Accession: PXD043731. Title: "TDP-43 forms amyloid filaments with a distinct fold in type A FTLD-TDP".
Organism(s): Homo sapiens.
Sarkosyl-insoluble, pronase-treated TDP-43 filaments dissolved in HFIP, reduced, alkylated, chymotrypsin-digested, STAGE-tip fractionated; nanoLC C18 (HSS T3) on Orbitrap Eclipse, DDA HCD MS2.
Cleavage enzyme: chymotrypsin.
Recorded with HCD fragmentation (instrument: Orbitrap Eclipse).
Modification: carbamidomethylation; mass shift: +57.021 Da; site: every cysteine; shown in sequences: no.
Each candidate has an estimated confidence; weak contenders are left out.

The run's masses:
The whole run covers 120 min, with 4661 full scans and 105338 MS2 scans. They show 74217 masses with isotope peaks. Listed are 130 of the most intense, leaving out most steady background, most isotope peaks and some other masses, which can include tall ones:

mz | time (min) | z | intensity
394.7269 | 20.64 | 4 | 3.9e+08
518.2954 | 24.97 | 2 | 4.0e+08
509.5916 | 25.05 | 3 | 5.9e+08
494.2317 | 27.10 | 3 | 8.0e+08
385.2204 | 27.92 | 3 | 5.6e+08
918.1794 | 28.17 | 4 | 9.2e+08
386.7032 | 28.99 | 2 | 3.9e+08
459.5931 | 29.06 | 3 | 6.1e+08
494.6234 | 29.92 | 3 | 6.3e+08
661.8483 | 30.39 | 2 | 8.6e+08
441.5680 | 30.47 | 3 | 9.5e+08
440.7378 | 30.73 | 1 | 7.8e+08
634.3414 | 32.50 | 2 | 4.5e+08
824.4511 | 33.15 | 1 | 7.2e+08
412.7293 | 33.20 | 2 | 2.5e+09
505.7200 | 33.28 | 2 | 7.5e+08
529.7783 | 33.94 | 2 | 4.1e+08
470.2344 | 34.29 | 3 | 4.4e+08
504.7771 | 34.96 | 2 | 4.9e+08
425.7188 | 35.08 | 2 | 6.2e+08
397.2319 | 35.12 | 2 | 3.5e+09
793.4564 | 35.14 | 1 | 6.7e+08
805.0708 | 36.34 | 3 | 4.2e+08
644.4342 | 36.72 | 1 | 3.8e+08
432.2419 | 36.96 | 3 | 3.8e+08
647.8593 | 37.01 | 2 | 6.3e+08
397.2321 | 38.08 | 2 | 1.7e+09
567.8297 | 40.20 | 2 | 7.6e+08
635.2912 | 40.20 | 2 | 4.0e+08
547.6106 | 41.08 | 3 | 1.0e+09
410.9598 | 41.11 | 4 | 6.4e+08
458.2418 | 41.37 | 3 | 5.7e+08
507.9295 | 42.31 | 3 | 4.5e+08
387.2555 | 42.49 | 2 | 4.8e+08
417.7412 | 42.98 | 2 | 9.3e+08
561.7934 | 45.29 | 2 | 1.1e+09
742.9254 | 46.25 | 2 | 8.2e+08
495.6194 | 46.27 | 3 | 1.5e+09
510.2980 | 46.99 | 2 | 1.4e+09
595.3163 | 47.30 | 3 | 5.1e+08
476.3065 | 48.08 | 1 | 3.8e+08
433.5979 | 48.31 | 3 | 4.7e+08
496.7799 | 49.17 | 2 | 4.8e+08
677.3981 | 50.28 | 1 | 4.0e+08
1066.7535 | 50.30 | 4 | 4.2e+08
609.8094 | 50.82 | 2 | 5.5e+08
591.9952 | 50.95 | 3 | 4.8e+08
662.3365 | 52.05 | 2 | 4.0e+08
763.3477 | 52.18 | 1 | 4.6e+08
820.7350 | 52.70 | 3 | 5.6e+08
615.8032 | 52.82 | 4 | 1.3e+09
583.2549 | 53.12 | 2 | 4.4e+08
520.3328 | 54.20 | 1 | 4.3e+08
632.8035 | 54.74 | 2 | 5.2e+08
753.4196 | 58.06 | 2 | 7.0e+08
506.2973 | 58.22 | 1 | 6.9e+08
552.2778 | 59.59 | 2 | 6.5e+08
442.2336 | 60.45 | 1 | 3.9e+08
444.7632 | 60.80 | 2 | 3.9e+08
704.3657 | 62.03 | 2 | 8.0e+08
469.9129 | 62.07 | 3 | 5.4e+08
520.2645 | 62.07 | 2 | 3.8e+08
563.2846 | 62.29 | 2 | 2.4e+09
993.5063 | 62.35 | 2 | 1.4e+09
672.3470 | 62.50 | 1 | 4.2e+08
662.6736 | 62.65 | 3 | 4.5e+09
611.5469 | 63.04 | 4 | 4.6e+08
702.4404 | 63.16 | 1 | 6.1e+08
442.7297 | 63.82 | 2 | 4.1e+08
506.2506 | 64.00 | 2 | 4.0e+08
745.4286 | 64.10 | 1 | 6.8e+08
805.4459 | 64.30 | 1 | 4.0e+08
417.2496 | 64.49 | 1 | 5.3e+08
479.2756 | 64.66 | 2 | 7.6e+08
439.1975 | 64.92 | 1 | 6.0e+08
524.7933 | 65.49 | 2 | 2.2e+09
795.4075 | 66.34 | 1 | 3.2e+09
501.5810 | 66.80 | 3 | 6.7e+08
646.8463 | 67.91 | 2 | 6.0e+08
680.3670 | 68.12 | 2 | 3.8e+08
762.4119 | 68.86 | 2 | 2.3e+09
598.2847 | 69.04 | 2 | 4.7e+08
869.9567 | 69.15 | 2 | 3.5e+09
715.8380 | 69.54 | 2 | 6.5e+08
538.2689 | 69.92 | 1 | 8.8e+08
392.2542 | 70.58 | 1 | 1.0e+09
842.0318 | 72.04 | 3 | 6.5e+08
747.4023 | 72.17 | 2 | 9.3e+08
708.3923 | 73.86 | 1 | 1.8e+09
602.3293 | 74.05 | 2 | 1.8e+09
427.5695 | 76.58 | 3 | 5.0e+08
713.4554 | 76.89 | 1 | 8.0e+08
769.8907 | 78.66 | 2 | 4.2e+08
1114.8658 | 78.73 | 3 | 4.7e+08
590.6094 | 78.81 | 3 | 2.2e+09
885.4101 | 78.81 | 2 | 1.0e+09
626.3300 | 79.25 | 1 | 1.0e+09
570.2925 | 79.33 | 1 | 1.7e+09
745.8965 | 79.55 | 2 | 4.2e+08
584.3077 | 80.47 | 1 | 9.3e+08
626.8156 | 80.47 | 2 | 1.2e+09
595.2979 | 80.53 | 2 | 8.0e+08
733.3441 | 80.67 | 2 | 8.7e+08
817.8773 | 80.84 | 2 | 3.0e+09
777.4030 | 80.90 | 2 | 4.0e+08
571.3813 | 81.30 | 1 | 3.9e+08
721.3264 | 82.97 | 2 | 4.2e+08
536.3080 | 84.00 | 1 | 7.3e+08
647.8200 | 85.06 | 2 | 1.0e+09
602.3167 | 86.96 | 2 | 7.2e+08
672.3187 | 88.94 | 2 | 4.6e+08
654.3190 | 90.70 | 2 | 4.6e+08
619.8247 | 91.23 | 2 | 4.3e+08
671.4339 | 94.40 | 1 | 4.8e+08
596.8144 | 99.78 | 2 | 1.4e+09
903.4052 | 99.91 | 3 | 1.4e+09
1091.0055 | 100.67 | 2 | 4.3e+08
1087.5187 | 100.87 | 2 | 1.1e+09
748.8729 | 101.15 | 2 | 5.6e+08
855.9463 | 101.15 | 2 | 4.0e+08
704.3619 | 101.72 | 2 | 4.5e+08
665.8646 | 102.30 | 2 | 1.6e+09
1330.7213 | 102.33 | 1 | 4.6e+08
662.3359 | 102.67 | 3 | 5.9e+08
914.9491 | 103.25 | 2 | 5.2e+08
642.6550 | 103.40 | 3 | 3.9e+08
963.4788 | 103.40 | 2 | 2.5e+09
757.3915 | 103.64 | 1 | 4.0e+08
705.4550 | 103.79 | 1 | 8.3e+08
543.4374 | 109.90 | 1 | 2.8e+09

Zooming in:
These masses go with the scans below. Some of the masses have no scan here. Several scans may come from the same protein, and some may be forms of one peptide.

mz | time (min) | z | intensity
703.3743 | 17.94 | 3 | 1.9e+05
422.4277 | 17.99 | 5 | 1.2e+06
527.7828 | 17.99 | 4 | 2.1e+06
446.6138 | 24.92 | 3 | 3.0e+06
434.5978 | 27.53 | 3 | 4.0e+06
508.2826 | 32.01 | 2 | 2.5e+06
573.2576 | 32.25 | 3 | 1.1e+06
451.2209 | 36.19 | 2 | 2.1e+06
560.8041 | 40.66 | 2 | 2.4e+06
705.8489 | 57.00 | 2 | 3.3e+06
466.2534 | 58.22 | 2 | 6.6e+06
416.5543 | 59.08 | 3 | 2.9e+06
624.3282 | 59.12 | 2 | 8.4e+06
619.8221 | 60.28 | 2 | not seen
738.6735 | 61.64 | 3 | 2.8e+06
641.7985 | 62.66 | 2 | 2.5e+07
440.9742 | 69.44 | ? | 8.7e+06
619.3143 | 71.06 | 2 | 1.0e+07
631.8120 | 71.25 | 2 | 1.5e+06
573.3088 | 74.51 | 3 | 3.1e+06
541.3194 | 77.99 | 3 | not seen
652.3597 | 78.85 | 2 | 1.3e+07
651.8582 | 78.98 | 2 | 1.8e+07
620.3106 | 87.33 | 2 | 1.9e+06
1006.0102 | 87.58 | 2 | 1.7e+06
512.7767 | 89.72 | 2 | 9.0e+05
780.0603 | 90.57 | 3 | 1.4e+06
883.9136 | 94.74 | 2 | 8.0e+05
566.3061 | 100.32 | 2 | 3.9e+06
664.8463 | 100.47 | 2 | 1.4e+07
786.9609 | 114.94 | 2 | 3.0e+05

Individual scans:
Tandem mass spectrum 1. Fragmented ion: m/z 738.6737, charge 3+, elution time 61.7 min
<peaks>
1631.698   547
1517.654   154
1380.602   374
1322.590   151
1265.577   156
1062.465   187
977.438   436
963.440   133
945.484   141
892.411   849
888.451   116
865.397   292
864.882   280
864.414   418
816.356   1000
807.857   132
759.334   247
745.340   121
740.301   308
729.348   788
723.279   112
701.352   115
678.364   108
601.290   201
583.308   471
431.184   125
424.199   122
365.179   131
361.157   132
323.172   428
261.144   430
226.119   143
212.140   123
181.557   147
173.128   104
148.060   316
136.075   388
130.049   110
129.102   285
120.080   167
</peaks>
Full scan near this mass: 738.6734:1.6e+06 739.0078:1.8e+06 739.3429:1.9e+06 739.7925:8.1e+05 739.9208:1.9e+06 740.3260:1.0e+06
What each peak is: 148.060 is y1, 261.144 is y2, 583.308 is y5, 1322.590 is y11, 431.184 is b3, 601.290 is b5, 729.348 is b6, 365.179 is b6^2, 892.411 is b7, 1265.577 is b10, 1380.602 is b11, 1517.654 is b12, 759.334 is b12^2, 1631.698 is b13, 816.356 is b13^2, 864.882 is b14^2, 977.438 is b16^2, 130.049 is y1-H2O, 701.352 is a6, 864.414 is a7, 226.119 is int PQ, 323.172 is int PPQ, 740.301 is int PFEDHN, 120.080 is imm F, 136.075 is imm Y
Matches:
  NCRVAQYPFEDHNPPQLE (99%)

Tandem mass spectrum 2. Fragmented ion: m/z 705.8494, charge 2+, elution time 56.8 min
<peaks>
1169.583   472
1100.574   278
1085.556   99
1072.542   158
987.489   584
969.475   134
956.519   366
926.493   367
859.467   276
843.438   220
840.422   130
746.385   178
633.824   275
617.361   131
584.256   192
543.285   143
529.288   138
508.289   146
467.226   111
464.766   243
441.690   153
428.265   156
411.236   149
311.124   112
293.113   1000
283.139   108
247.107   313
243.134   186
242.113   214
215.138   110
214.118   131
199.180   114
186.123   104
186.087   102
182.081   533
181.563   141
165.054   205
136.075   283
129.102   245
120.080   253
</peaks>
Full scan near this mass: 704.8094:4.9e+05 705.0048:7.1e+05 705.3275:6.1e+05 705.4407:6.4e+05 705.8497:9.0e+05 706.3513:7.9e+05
What each peak is: 182.081 is y1, 311.124 is y2, 1072.542 is y10, 1169.583 is y11, 633.824 is y12^2, 242.113 is b3, 467.226 is b6, 840.422 is b10, 987.489 is b11, 1100.574 is b12, 293.113 is y2-H2O, 969.475 is b11-H2O, 214.118 is a3, 186.087 is int GAG, 186.123 is int GK, 215.138 is int IE-CO, 243.134 is int IE, 283.139 is int PGAG, 411.236 is int PGAGK, 508.289 is int PPGAGK, 120.080 is imm F, 136.075 is imm Y
Matches:
  SGPPGAGKSTFIEY (99%)

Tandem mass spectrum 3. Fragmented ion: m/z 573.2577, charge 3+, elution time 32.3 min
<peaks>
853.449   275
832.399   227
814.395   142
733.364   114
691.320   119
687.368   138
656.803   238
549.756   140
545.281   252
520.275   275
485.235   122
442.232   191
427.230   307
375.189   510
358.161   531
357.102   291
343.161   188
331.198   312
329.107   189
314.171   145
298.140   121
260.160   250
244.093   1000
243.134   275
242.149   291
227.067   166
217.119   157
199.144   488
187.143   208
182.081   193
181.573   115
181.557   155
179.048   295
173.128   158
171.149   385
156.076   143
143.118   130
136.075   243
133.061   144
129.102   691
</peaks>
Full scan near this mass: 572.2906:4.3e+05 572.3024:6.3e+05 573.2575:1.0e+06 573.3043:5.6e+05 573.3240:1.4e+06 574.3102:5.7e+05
What each peak is: 182.081 is y1, 832.399 is b7, 485.235 is b8^2, 549.756 is b9^2, 656.803 is b11^2, 814.395 is b7-H2O, 691.320 is b12-H2O^2, 136.075 is imm Y
Matches:
  RSLECVSHEVDSHY (85%)

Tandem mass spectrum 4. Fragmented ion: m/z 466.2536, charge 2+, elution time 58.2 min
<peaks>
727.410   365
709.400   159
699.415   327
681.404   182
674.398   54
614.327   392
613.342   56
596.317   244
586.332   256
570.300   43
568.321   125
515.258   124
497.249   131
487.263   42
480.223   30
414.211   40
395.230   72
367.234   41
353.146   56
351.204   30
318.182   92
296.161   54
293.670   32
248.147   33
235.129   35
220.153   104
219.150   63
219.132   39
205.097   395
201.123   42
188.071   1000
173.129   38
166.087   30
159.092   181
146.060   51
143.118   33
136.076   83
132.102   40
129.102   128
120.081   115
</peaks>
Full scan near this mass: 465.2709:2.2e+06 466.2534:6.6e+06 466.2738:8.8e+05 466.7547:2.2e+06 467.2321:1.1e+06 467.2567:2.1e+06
What each peak is: 205.097 is y1, 318.182 is y2, 674.398 is y5, 414.211 is b3, 515.258 is b4, 614.327 is b5, 727.410 is b6, 497.249 is b4-H2O, 596.317 is b5-H2O, 709.400 is b6-H2O, 487.263 is a4, 586.332 is a5, 699.415 is a6, 173.129 is int TV-CO, 201.123 is int TV, 159.092 is imm W
Matches:
  EQRTVLW (99%)

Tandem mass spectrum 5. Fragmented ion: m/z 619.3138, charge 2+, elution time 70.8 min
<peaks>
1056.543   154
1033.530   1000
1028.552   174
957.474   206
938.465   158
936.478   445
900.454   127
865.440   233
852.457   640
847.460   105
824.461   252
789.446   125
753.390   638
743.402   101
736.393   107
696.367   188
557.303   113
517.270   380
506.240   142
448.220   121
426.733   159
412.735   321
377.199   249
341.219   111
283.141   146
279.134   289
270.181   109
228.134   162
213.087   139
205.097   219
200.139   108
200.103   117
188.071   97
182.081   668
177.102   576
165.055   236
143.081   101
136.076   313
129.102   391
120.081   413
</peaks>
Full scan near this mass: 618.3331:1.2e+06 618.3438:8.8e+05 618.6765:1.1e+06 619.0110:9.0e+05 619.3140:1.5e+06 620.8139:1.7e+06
What each peak is: 182.081 is y1, 736.393 is y6, 865.440 is y7, 936.478 is y8, 1033.530 is y9, 517.270 is y9^2, 205.097 is b2, 900.454 is b8, 957.474 is b9, 1056.543 is b10, 177.102 is a2, 1028.552 is a10, 696.367 is int PAERLE, 120.081 is imm F, 136.076 is imm Y
Matches:
  GFPAERLEGVY (99%)

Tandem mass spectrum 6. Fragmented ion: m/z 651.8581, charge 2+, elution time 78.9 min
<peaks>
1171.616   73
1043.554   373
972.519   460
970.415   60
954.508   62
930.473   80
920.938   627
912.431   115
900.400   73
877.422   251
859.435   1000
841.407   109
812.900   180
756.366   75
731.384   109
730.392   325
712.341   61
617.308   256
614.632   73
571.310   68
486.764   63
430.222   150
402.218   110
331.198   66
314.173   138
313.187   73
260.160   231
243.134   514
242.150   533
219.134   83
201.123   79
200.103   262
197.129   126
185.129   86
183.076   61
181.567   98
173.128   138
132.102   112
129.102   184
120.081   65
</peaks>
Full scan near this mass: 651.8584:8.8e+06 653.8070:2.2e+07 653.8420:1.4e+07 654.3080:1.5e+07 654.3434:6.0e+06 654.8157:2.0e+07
What each peak is: 132.102 is y1, 260.160 is y2, 331.198 is y3, 402.218 is b3, 617.308 is b5, 730.392 is b6, 859.435 is b7, 430.222 is b7^2, 972.519 is b8, 486.764 is b8^2, 1043.554 is b9, 1171.616 is b10, 242.150 is y2-H2O, 243.134 is y2-NH3, 313.187 is y3-H2O, 314.173 is y3-NH3, 954.508 is b8-H2O, 173.128 is int IS-CO, 185.129 is int LA, 200.103 is int AQ, 201.123 is int IS
Matches:
  KCISQLELAQL (99%)

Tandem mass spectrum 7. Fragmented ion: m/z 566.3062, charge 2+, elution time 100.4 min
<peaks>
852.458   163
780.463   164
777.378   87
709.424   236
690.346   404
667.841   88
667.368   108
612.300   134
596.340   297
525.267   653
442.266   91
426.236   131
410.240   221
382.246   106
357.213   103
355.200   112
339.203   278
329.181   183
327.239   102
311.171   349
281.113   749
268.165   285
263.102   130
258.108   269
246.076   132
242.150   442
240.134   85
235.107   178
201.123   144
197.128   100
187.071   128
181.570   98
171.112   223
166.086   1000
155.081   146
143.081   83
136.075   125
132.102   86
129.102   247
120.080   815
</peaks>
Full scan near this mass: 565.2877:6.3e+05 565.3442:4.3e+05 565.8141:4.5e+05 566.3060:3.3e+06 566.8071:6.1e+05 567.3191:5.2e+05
What each peak is: 166.086 is y1, 281.113 is y2, 690.346 is y7, 777.378 is y8, 171.112 is b2, 242.150 is b3, 442.266 is b5, 596.340 is b7, 709.424 is b8, 780.463 is b9, 263.102 is y2-H2O, 143.081 is int AA, 155.081 is int PG, 187.071 is int AD, 201.123 is int LS, 258.108 is int AAD, 268.165 is int PGL, 329.181 is int GALS, 339.203 is int PGLA, 355.200 is int LSPG, 410.240 is int PGLAA, 525.267 is int PGLAAD, 120.080 is imm F
Matches:
  IGALSPGLAADF (99%)

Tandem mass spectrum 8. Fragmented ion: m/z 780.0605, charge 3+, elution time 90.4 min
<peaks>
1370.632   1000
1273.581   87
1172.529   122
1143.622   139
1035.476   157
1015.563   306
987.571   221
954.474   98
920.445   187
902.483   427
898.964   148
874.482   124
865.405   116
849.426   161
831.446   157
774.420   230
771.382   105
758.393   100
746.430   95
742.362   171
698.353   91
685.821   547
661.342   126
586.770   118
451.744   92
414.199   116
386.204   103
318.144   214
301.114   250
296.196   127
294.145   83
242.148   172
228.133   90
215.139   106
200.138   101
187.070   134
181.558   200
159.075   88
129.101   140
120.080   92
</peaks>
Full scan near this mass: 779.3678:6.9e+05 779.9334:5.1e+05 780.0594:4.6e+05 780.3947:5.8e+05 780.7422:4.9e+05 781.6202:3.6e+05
What each peak is: 920.445 is y7, 1035.476 is y8, 1172.529 is y9, 586.770 is y9^2, 1273.581 is y10, 1370.632 is y11, 685.821 is y11^2, 849.426 is y14^2, 898.964 is y15^2, 187.070 is b2, 301.114 is b3, 414.199 is b4, 742.362 is b7, 954.474 is y16-NH3^2, 159.075 is a2, 386.204 is a4, 200.138 is int NL-CO, 215.139 is int TL, 228.133 is int NL, 242.148 is int LQ
Matches:
  GENLQVTLIPTHDTEVTREW (99%)

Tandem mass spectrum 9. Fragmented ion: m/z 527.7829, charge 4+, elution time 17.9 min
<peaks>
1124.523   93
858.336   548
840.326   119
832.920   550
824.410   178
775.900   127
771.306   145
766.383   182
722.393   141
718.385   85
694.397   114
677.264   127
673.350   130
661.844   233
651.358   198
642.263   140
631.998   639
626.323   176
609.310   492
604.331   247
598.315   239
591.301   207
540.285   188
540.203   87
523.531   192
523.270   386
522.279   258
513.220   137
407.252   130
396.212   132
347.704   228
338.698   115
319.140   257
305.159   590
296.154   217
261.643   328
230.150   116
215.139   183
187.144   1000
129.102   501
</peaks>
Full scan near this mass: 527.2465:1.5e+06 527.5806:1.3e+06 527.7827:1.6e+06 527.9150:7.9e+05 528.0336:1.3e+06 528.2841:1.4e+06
What each peak is: 651.358 is y5, 766.383 is y6, 540.285 is y9^2, 604.331 is y10^2, 661.844 is y11^2, 718.385 is y12^2, 775.900 is y13^2, 832.920 is y14^2, 598.315 is y15^3, 631.998 is y16^3, 215.139 is b2, 673.350 is b6, 824.410 is y14-NH3^2, 187.144 is a2, 523.531 is p-NH3^4, 230.150 is int TK
Matches:
  TLTKNDLDKANKDKANRY (99%)

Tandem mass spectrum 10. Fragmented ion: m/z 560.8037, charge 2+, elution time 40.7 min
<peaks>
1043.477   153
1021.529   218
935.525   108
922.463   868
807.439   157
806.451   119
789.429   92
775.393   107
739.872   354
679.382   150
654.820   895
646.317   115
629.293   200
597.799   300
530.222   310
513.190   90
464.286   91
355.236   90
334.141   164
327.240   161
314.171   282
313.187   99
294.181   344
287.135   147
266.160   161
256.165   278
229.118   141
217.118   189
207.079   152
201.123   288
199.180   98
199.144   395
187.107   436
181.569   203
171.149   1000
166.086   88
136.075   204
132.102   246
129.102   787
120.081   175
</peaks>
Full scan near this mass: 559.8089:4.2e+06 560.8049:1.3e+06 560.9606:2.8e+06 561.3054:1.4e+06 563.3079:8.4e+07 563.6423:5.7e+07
What each peak is: 166.086 is y1, 294.181 is y2, 464.286 is y4, 679.382 is y6, 807.439 is y7, 922.463 is y8, 1021.529 is y9, 199.144 is b2, 314.171 is b3, 789.429 is y7-H2O, 171.149 is a2, 287.135 is int SQA, 120.081 is imm F
Matches:
  VVDQSQAVKF (99%)

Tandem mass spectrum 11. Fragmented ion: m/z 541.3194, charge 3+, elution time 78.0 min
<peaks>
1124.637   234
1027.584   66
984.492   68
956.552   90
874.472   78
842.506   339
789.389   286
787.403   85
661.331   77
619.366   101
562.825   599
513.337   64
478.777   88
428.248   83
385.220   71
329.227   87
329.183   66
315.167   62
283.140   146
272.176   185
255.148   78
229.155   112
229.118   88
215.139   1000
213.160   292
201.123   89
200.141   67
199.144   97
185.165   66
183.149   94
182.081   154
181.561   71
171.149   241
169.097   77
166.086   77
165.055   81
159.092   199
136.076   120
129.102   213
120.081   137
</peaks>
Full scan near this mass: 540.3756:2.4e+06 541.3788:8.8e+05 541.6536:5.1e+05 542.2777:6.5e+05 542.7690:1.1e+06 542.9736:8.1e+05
What each peak is: 842.506 is y7, 956.552 is y8, 478.777 is y8^2, 1027.584 is y9, 1124.637 is y10, 562.825 is y10^2, 619.366 is y11^2, 199.144 is b2, 385.220 is b3, 171.149 is a2, 283.140 is int PAN, 159.092 is imm W
Matches:
  VVWLPANPTEKIVR (90%)

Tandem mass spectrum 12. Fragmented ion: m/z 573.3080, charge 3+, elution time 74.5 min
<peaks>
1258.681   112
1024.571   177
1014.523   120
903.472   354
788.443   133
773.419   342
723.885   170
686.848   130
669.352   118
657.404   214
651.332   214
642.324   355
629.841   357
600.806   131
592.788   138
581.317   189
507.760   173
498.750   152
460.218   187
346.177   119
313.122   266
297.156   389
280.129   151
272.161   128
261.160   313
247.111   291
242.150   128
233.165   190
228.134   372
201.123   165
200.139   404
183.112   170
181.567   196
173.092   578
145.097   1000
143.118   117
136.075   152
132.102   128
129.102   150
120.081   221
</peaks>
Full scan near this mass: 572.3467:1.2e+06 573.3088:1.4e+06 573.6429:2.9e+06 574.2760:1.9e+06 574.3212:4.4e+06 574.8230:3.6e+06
What each peak is: 132.102 is y1, 669.352 is y6, 1024.571 is y9, 581.317 is y10^2, 1258.681 is y11, 629.841 is y11^2, 723.885 is y13^2, 773.419 is y14^2, 173.092 is b2, 272.161 is b3, 686.848 is b13^2, 145.097 is a2
Matches:
  TAVTSPHIEIHEGTIL (99%)

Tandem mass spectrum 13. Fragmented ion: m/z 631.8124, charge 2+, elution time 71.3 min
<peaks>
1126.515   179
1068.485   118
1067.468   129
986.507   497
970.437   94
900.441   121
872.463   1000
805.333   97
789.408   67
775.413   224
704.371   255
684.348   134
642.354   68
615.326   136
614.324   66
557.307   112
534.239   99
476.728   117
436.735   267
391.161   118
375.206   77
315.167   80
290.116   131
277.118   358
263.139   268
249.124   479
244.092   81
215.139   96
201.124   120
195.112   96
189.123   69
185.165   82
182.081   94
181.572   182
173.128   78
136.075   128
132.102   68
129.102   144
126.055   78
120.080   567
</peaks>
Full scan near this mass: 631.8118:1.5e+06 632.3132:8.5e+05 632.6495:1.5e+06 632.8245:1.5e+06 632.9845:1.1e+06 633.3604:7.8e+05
What each peak is: 132.102 is y1, 189.123 is y2, 557.307 is y5, 704.371 is y6, 775.413 is y7, 872.463 is y8, 436.735 is y8^2, 986.507 is y9, 277.118 is b2, 391.161 is b3, 249.124 is a2, 244.092 is int EN, 684.348 is int PAFRPD, 120.080 is imm F
Matches:
  FENPAFRPDGL (99%)

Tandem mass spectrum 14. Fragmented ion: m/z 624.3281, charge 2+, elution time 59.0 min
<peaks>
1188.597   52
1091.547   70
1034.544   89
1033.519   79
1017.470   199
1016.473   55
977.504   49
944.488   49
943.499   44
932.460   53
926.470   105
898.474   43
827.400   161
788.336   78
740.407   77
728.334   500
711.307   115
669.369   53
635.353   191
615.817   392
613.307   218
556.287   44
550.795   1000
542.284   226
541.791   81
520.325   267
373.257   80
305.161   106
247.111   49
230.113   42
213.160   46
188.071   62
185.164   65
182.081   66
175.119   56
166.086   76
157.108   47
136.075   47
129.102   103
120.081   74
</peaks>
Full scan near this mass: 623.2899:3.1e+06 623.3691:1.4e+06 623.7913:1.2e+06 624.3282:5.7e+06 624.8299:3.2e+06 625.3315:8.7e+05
What each peak is: 166.086 is y1, 520.325 is y4, 635.353 is y5, 977.504 is y8, 1091.547 is y9, 613.307 is b5, 728.334 is b6, 827.400 is b7, 926.470 is b8, 541.791 is b9^2, 305.161 is y2-NH3, 711.307 is b6-NH3, 898.474 is a8, 615.817 is p-NH3^2, 120.081 is imm F
Matches:
  RNNIDDVVRF (99%)

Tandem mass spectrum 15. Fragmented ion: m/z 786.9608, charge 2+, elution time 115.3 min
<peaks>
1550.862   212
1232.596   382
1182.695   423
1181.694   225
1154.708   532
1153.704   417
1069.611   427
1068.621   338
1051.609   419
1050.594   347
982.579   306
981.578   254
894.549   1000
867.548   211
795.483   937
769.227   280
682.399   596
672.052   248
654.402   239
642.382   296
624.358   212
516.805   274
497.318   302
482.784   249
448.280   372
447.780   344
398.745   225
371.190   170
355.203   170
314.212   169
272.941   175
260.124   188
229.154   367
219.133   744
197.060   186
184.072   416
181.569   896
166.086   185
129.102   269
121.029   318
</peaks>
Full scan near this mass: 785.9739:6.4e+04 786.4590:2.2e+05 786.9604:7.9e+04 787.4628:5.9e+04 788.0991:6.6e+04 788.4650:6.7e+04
What each peak is: no assignments
Matches: unassigned
Seems to contain ions of: NRLIGQIVSSITASL/2 at m/z 786.46, with 219.133 is y2, 497.318 is b4, 682.399 is b6, 795.483 is b7, 894.549 is b8, 981.578 is b9, 1068.621 is b10, 1181.694 is b11

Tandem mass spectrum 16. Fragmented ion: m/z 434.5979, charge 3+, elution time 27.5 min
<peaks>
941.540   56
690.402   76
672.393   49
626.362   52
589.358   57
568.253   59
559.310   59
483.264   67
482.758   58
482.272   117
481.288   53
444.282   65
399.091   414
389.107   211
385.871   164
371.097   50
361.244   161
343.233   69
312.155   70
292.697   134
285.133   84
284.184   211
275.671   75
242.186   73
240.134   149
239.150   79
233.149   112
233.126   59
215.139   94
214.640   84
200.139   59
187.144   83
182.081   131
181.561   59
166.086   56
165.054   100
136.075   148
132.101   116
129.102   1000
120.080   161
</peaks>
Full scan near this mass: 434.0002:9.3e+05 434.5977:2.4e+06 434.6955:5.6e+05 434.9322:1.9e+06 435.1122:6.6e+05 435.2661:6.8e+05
What each peak is: 132.101 is y1, 233.149 is y2, 361.244 is y3, 690.402 is y6, 941.540 is b8, 215.139 is y2-H2O, 343.233 is y3-H2O, 672.393 is y6-H2O, 239.150 is b2-H2O, 240.134 is b2-NH3, 120.080 is b2-H2O^2, 481.288 is b4-H2O, 482.272 is b4-NH3, 444.282 is int TIKT
Matches:
  KQKNIDTIKTL (90%)

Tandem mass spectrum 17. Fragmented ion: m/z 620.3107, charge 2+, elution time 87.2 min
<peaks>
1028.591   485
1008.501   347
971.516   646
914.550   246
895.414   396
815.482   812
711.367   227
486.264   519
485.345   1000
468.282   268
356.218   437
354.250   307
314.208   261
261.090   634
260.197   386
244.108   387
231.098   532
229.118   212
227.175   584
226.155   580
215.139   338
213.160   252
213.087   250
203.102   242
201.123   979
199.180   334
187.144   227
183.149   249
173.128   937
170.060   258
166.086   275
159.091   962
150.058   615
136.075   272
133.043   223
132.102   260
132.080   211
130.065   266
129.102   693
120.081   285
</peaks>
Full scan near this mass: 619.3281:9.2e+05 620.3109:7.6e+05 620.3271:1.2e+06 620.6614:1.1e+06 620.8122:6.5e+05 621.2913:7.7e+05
What each peak is: 150.058 is y1, 201.123 is b2, 314.208 is b3, 261.090 is y2-H2O, 468.282 is b5-H2O, 173.128 is a2
Matches:
  SLLTASSSITEM (75%)

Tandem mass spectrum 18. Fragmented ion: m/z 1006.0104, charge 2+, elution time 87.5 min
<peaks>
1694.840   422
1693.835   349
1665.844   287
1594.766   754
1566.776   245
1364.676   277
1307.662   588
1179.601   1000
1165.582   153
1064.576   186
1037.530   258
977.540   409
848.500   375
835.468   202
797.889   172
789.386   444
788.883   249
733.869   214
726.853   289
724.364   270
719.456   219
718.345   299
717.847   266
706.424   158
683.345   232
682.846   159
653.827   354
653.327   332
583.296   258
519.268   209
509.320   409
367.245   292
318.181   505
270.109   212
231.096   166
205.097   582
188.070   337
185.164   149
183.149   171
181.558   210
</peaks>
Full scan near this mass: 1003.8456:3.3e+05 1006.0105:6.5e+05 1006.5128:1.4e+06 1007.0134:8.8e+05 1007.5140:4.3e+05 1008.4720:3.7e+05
What each peak is: 205.097 is y1, 318.181 is y2, 509.320 is b5, 719.456 is b7, 848.500 is b8, 977.540 is b9, 1064.576 is b10, 1179.601 is b11, 1307.662 is b12, 1364.676 is b13, 682.846 is b13^2, 1594.766 is b15, 797.889 is b15^2, 1693.835 is b16, 724.364 is b14-H2O^2, 788.883 is b15-H2O^2, 1566.776 is a15, 1665.844 is a16, 231.096 is int TE, 367.245 is int PIR, 706.424 is int PIRPIE, 683.345 is b13^2 M+1, 789.386 is b15-H2O^2 M+1, 1694.840 is b16 M+1
Matches:
  AAPIRPIEESDQGTEVIW (99%)

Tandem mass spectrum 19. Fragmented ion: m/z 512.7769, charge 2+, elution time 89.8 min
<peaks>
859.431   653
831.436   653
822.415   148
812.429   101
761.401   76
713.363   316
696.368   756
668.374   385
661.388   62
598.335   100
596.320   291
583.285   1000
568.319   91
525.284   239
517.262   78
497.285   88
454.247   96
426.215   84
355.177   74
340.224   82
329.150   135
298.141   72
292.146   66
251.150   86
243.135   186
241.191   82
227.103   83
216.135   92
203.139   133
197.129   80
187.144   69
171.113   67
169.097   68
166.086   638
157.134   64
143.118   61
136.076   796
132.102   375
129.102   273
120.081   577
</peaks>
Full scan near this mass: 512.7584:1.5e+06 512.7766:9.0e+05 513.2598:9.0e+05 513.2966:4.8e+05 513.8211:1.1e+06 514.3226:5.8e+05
What each peak is: 132.102 is y1, 203.139 is y2, 169.097 is b2, 426.215 is b4, 525.284 is b5, 596.320 is b6, 822.415 is b8, 497.285 is a5
Matches:
  APAWVAPEAL (90%)

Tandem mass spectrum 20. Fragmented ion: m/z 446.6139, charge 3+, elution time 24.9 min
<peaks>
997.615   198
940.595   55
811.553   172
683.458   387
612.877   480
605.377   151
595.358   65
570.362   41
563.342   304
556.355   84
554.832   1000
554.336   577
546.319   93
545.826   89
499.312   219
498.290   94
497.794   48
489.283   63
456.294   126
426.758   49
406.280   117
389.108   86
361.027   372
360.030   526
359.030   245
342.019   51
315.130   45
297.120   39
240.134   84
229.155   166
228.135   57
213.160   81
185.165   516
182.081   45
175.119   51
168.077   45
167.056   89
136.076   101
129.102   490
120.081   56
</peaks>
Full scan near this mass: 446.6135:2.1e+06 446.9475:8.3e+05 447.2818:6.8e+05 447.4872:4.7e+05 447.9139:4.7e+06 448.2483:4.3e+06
What each peak is: 229.155 is y2, 456.294 is y4, 683.458 is y6, 811.553 is y7, 406.280 is y7^2, 940.595 is y8, 997.615 is y9, 499.312 is y9^2, 563.342 is y10^2, 612.877 is y11^2, 213.160 is b2, 554.336 is y10-H2O^2, 554.832 is y10-NH3^2, 595.358 is b11-NH3^2, 185.165 is a2, 228.135 is int VQ, 297.120 is int QGE-H2O, 315.130 is int QGE
Matches:
  LVQGEKKVRAPL (99%)

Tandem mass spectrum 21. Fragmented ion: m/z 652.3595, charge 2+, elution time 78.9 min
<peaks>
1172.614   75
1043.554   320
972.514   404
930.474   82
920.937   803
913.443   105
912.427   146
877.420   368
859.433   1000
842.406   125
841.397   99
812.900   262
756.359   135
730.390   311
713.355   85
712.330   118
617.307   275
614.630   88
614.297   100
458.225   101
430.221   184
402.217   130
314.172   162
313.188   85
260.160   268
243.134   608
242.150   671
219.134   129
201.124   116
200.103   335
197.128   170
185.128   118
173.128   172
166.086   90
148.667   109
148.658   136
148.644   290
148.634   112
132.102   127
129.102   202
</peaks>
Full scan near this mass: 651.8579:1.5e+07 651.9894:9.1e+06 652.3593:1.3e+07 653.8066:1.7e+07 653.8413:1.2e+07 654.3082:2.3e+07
What each peak is: 132.102 is y1, 260.160 is y2, 402.217 is b3, 617.307 is b5, 730.390 is b6, 859.433 is b7, 430.221 is b7^2, 972.514 is b8, 1043.554 is b9, 242.150 is y2-H2O, 243.134 is y2-NH3, 313.188 is y3-H2O, 314.172 is y3-NH3, 842.406 is b7-NH3, 173.128 is int IS-CO, 185.128 is int LA, 200.103 is int AQ, 201.124 is int IS, 458.225 is int SQLE
Matches:
  KCISQLELAQL selected as M+1 (99%)

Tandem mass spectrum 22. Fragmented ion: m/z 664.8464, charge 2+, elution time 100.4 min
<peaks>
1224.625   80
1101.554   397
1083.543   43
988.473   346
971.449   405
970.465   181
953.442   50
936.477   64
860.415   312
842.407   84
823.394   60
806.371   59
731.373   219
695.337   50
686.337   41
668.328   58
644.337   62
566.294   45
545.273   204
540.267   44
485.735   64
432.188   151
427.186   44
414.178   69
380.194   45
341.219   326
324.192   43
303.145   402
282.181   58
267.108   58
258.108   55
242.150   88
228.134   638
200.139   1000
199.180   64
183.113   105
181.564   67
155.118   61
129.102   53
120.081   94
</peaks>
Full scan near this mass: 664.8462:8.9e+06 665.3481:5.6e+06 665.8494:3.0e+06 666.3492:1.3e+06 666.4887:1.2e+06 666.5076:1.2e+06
What each peak is: 303.145 is y2, 432.188 is y3, 545.273 is y4, 644.337 is y5, 731.373 is y6, 860.415 is y7, 988.473 is y8, 1101.554 is y9, 228.134 is b2, 341.219 is b3, 414.178 is y3-H2O, 842.407 is y7-H2O, 970.465 is y8-H2O, 971.449 is y8-NH3, 485.735 is y8-H2O^2, 1083.543 is y9-H2O, 324.192 is b3-NH3, 668.328 is b6-NH3, 200.139 is a2, 242.150 is int IQ, 258.108 is int QE, 267.108 is int EH, 380.194 is int LEH, 120.081 is imm F
Matches:
  NLIQESVLEHF (99%)

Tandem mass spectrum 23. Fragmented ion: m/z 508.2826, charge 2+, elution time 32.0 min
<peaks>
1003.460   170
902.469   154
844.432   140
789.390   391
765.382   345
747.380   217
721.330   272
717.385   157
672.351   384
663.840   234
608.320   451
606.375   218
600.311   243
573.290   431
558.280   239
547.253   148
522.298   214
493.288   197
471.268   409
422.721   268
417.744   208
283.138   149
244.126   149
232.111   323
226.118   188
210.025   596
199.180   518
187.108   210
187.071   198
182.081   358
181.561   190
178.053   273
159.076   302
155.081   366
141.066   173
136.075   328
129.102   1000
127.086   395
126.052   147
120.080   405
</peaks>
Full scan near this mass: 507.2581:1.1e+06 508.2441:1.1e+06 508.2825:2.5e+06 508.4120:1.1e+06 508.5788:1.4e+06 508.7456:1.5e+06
What each peak is: 182.081 is y1, 547.253 is y4, 789.390 is y6, 902.469 is y7, 606.375 is b5, 417.744 is b7^2, 199.180 is a2, 136.075 is imm Y
Matches:
  LLKNHLDY (99%)

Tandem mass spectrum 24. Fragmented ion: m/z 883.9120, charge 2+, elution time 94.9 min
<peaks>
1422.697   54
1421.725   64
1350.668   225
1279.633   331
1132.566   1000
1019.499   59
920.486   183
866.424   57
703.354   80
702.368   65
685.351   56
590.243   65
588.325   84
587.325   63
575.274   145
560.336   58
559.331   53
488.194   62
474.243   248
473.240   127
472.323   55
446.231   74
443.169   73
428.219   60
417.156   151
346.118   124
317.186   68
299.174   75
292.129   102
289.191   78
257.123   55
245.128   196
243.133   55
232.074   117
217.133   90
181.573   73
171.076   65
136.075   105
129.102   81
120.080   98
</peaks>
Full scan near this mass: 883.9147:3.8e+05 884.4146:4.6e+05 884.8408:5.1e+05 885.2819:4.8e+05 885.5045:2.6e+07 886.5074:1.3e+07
What each peak is: 472.323 is y4, 920.486 is y8, 1132.566 is y10, 1279.633 is y11, 1350.668 is y12, 1421.725 is y13, 232.074 is b2, 346.118 is b3, 417.156 is b4, 488.194 is b5, 217.133 is int FP-CO, 245.128 is int FP, 257.123 is int NAA, 120.080 is imm F
Matches:
  ACNAAFPDTSMEAIRL (90%)

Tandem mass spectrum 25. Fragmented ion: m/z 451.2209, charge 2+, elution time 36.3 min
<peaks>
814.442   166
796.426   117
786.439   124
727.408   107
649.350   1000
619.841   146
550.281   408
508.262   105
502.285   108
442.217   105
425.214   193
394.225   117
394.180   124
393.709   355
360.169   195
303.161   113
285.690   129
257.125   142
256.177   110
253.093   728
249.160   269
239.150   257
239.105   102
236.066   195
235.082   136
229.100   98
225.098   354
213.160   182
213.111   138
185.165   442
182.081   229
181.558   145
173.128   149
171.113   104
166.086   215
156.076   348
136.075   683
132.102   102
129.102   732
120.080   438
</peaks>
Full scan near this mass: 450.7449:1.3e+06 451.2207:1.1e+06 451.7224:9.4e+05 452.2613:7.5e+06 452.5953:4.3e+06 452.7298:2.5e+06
What each peak is: 166.086 is y1, 394.180 is y3, 550.281 is y4, 649.350 is y5, 393.709 is y6^2, 253.093 is b2, 508.262 is b4, 303.161 is b5^2, 235.082 is b2-H2O, 360.169 is b6-NH3^2, 225.098 is a2, 442.217 is p-H2O^2, 229.100 is int PM, 256.177 is int VR, 120.080 is imm F
Matches:
  DHVRPMF (99%)

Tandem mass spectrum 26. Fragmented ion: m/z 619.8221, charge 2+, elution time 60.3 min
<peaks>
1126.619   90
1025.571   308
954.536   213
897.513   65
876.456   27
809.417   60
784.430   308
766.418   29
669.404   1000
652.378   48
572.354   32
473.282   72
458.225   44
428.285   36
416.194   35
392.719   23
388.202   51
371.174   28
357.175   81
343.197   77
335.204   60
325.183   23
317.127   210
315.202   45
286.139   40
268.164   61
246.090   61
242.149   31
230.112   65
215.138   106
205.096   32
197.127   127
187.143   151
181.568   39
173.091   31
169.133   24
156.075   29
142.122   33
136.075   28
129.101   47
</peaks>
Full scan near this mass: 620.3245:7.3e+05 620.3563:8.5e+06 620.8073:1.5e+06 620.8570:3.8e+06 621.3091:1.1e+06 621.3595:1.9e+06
What each peak is: 156.075 is y1, 809.417 is y7, 215.138 is b2, 197.127 is b2-H2O, 187.143 is a2
Matches:
  TLTNPVENLTH (25%)

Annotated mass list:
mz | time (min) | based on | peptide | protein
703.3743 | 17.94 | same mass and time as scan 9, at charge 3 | TLTKNDLDKANKDKANRY | PTEN
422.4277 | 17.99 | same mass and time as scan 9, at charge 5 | TLTKNDLDKANKDKANRY | PTEN
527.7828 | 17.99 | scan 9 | TLTKNDLDKANKDKANRY | PTEN
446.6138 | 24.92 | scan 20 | LVQGEKKVRAPL | DCTN4
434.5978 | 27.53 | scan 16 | KQKNIDTIKTL | ARFGEF2 (or a close relative)
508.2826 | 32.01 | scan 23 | LLKNHLDY | PTEN
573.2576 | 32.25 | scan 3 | RSLECVSHEVDSHY | DCTN4
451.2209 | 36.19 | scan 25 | DHVRPMF | ARFGEF2
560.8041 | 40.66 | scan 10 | VVDQSQAVKF | ILK
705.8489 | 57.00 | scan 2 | SGPPGAGKSTFIEY | MMAA
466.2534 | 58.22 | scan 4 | EQRTVLW | ARFGEF2
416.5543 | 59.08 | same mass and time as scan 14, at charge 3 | RNNIDDVVRF | PTEN
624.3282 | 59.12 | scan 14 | RNNIDDVVRF | PTEN
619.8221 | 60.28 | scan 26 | TLTNPVENLTH (only a guess) | DCTN4, if the peptide is right
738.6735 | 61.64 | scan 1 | NCRVAQYPFEDHNPPQLE | PTEN
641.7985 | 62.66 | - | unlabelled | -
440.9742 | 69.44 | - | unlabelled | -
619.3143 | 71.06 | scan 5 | GFPAERLEGVY | PTEN
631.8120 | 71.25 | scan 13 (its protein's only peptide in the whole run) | FENPAFRPDGL | ELP3 (rests on one peptide)
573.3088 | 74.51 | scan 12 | TAVTSPHIEIHEGTIL | ARFGEF2
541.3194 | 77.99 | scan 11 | VVWLPANPTEKIVR | MAP1A
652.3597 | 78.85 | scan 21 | KCISQLELAQL selected as M+1 | ARFGEF2 (or a close relative)
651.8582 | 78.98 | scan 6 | KCISQLELAQL | ARFGEF2 (or a close relative)
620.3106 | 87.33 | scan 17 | SLLTASSSITEM (uncertain) | ARFGEF2, if the peptide is right
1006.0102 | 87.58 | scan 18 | AAPIRPIEESDQGTEVIW | DCTN4
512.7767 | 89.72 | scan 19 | APAWVAPEAL | ILK
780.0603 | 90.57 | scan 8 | GENLQVTLIPTHDTEVTREW | MAP1A
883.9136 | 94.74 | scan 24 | ACNAAFPDTSMEAIRL | ARFGEF2 (or a close relative)
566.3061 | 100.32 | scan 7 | IGALSPGLAADF | MMAA
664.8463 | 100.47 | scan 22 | NLIQESVLEHF | MMAA
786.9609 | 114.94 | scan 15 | unlabelled | -

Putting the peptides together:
- Scans 1, 5, 9, 14 and 23: 5 peptides of Phosphatidylinositol 3,4,5-trisphosphate 3-phosphatase and dual-specificity protein phosphatase PTEN (PTEN, P60484). These scans cover residues 36-56, 82-99, 181-188 and 319-336 of its 403 residues.
- Scans 2, 7 and 22: 3 peptides of Methylmalonic aciduria type A protein, mitochondrial (MMAA, Q8IVH4). These scans cover residues 149-162, 369-379 and 398-409 of its 418 residues.
- Scans 3, 18 and 20: 3 peptides of Dynactin subunit 4 (DCTN4, Q9UJW0). These scans cover residues 13-24, 37-50 and 429-446 of its 460 residues. Scan 26 may belong here too.
- Scans 4, 6, 12, 16, 21, 24 and 25: 6 peptides of Brefeldin A-inhibited guanine nucleotide-exchange protein 2 (ARFGEF2, Q9Y6D5). These scans cover residues 145-160, 888-894, 964-974, 994-1004, 1278-1293 and 1633-1639 of its 1785 residues. 3 of the peptides could also come from a close relative. Scan 17 may belong here too.
- Scans 8 and 11: 2 peptides of Microtubule-associated protein 1A (MAP1A, P78559). These scans cover residues 251-264 and 2748-2767 of its 2803 residues.
- Scans 10 and 19: 2 peptides of Scaffold protein ILK (ILK, Q13418). These scans cover residues 288-297 and 352-361 of its 452 residues.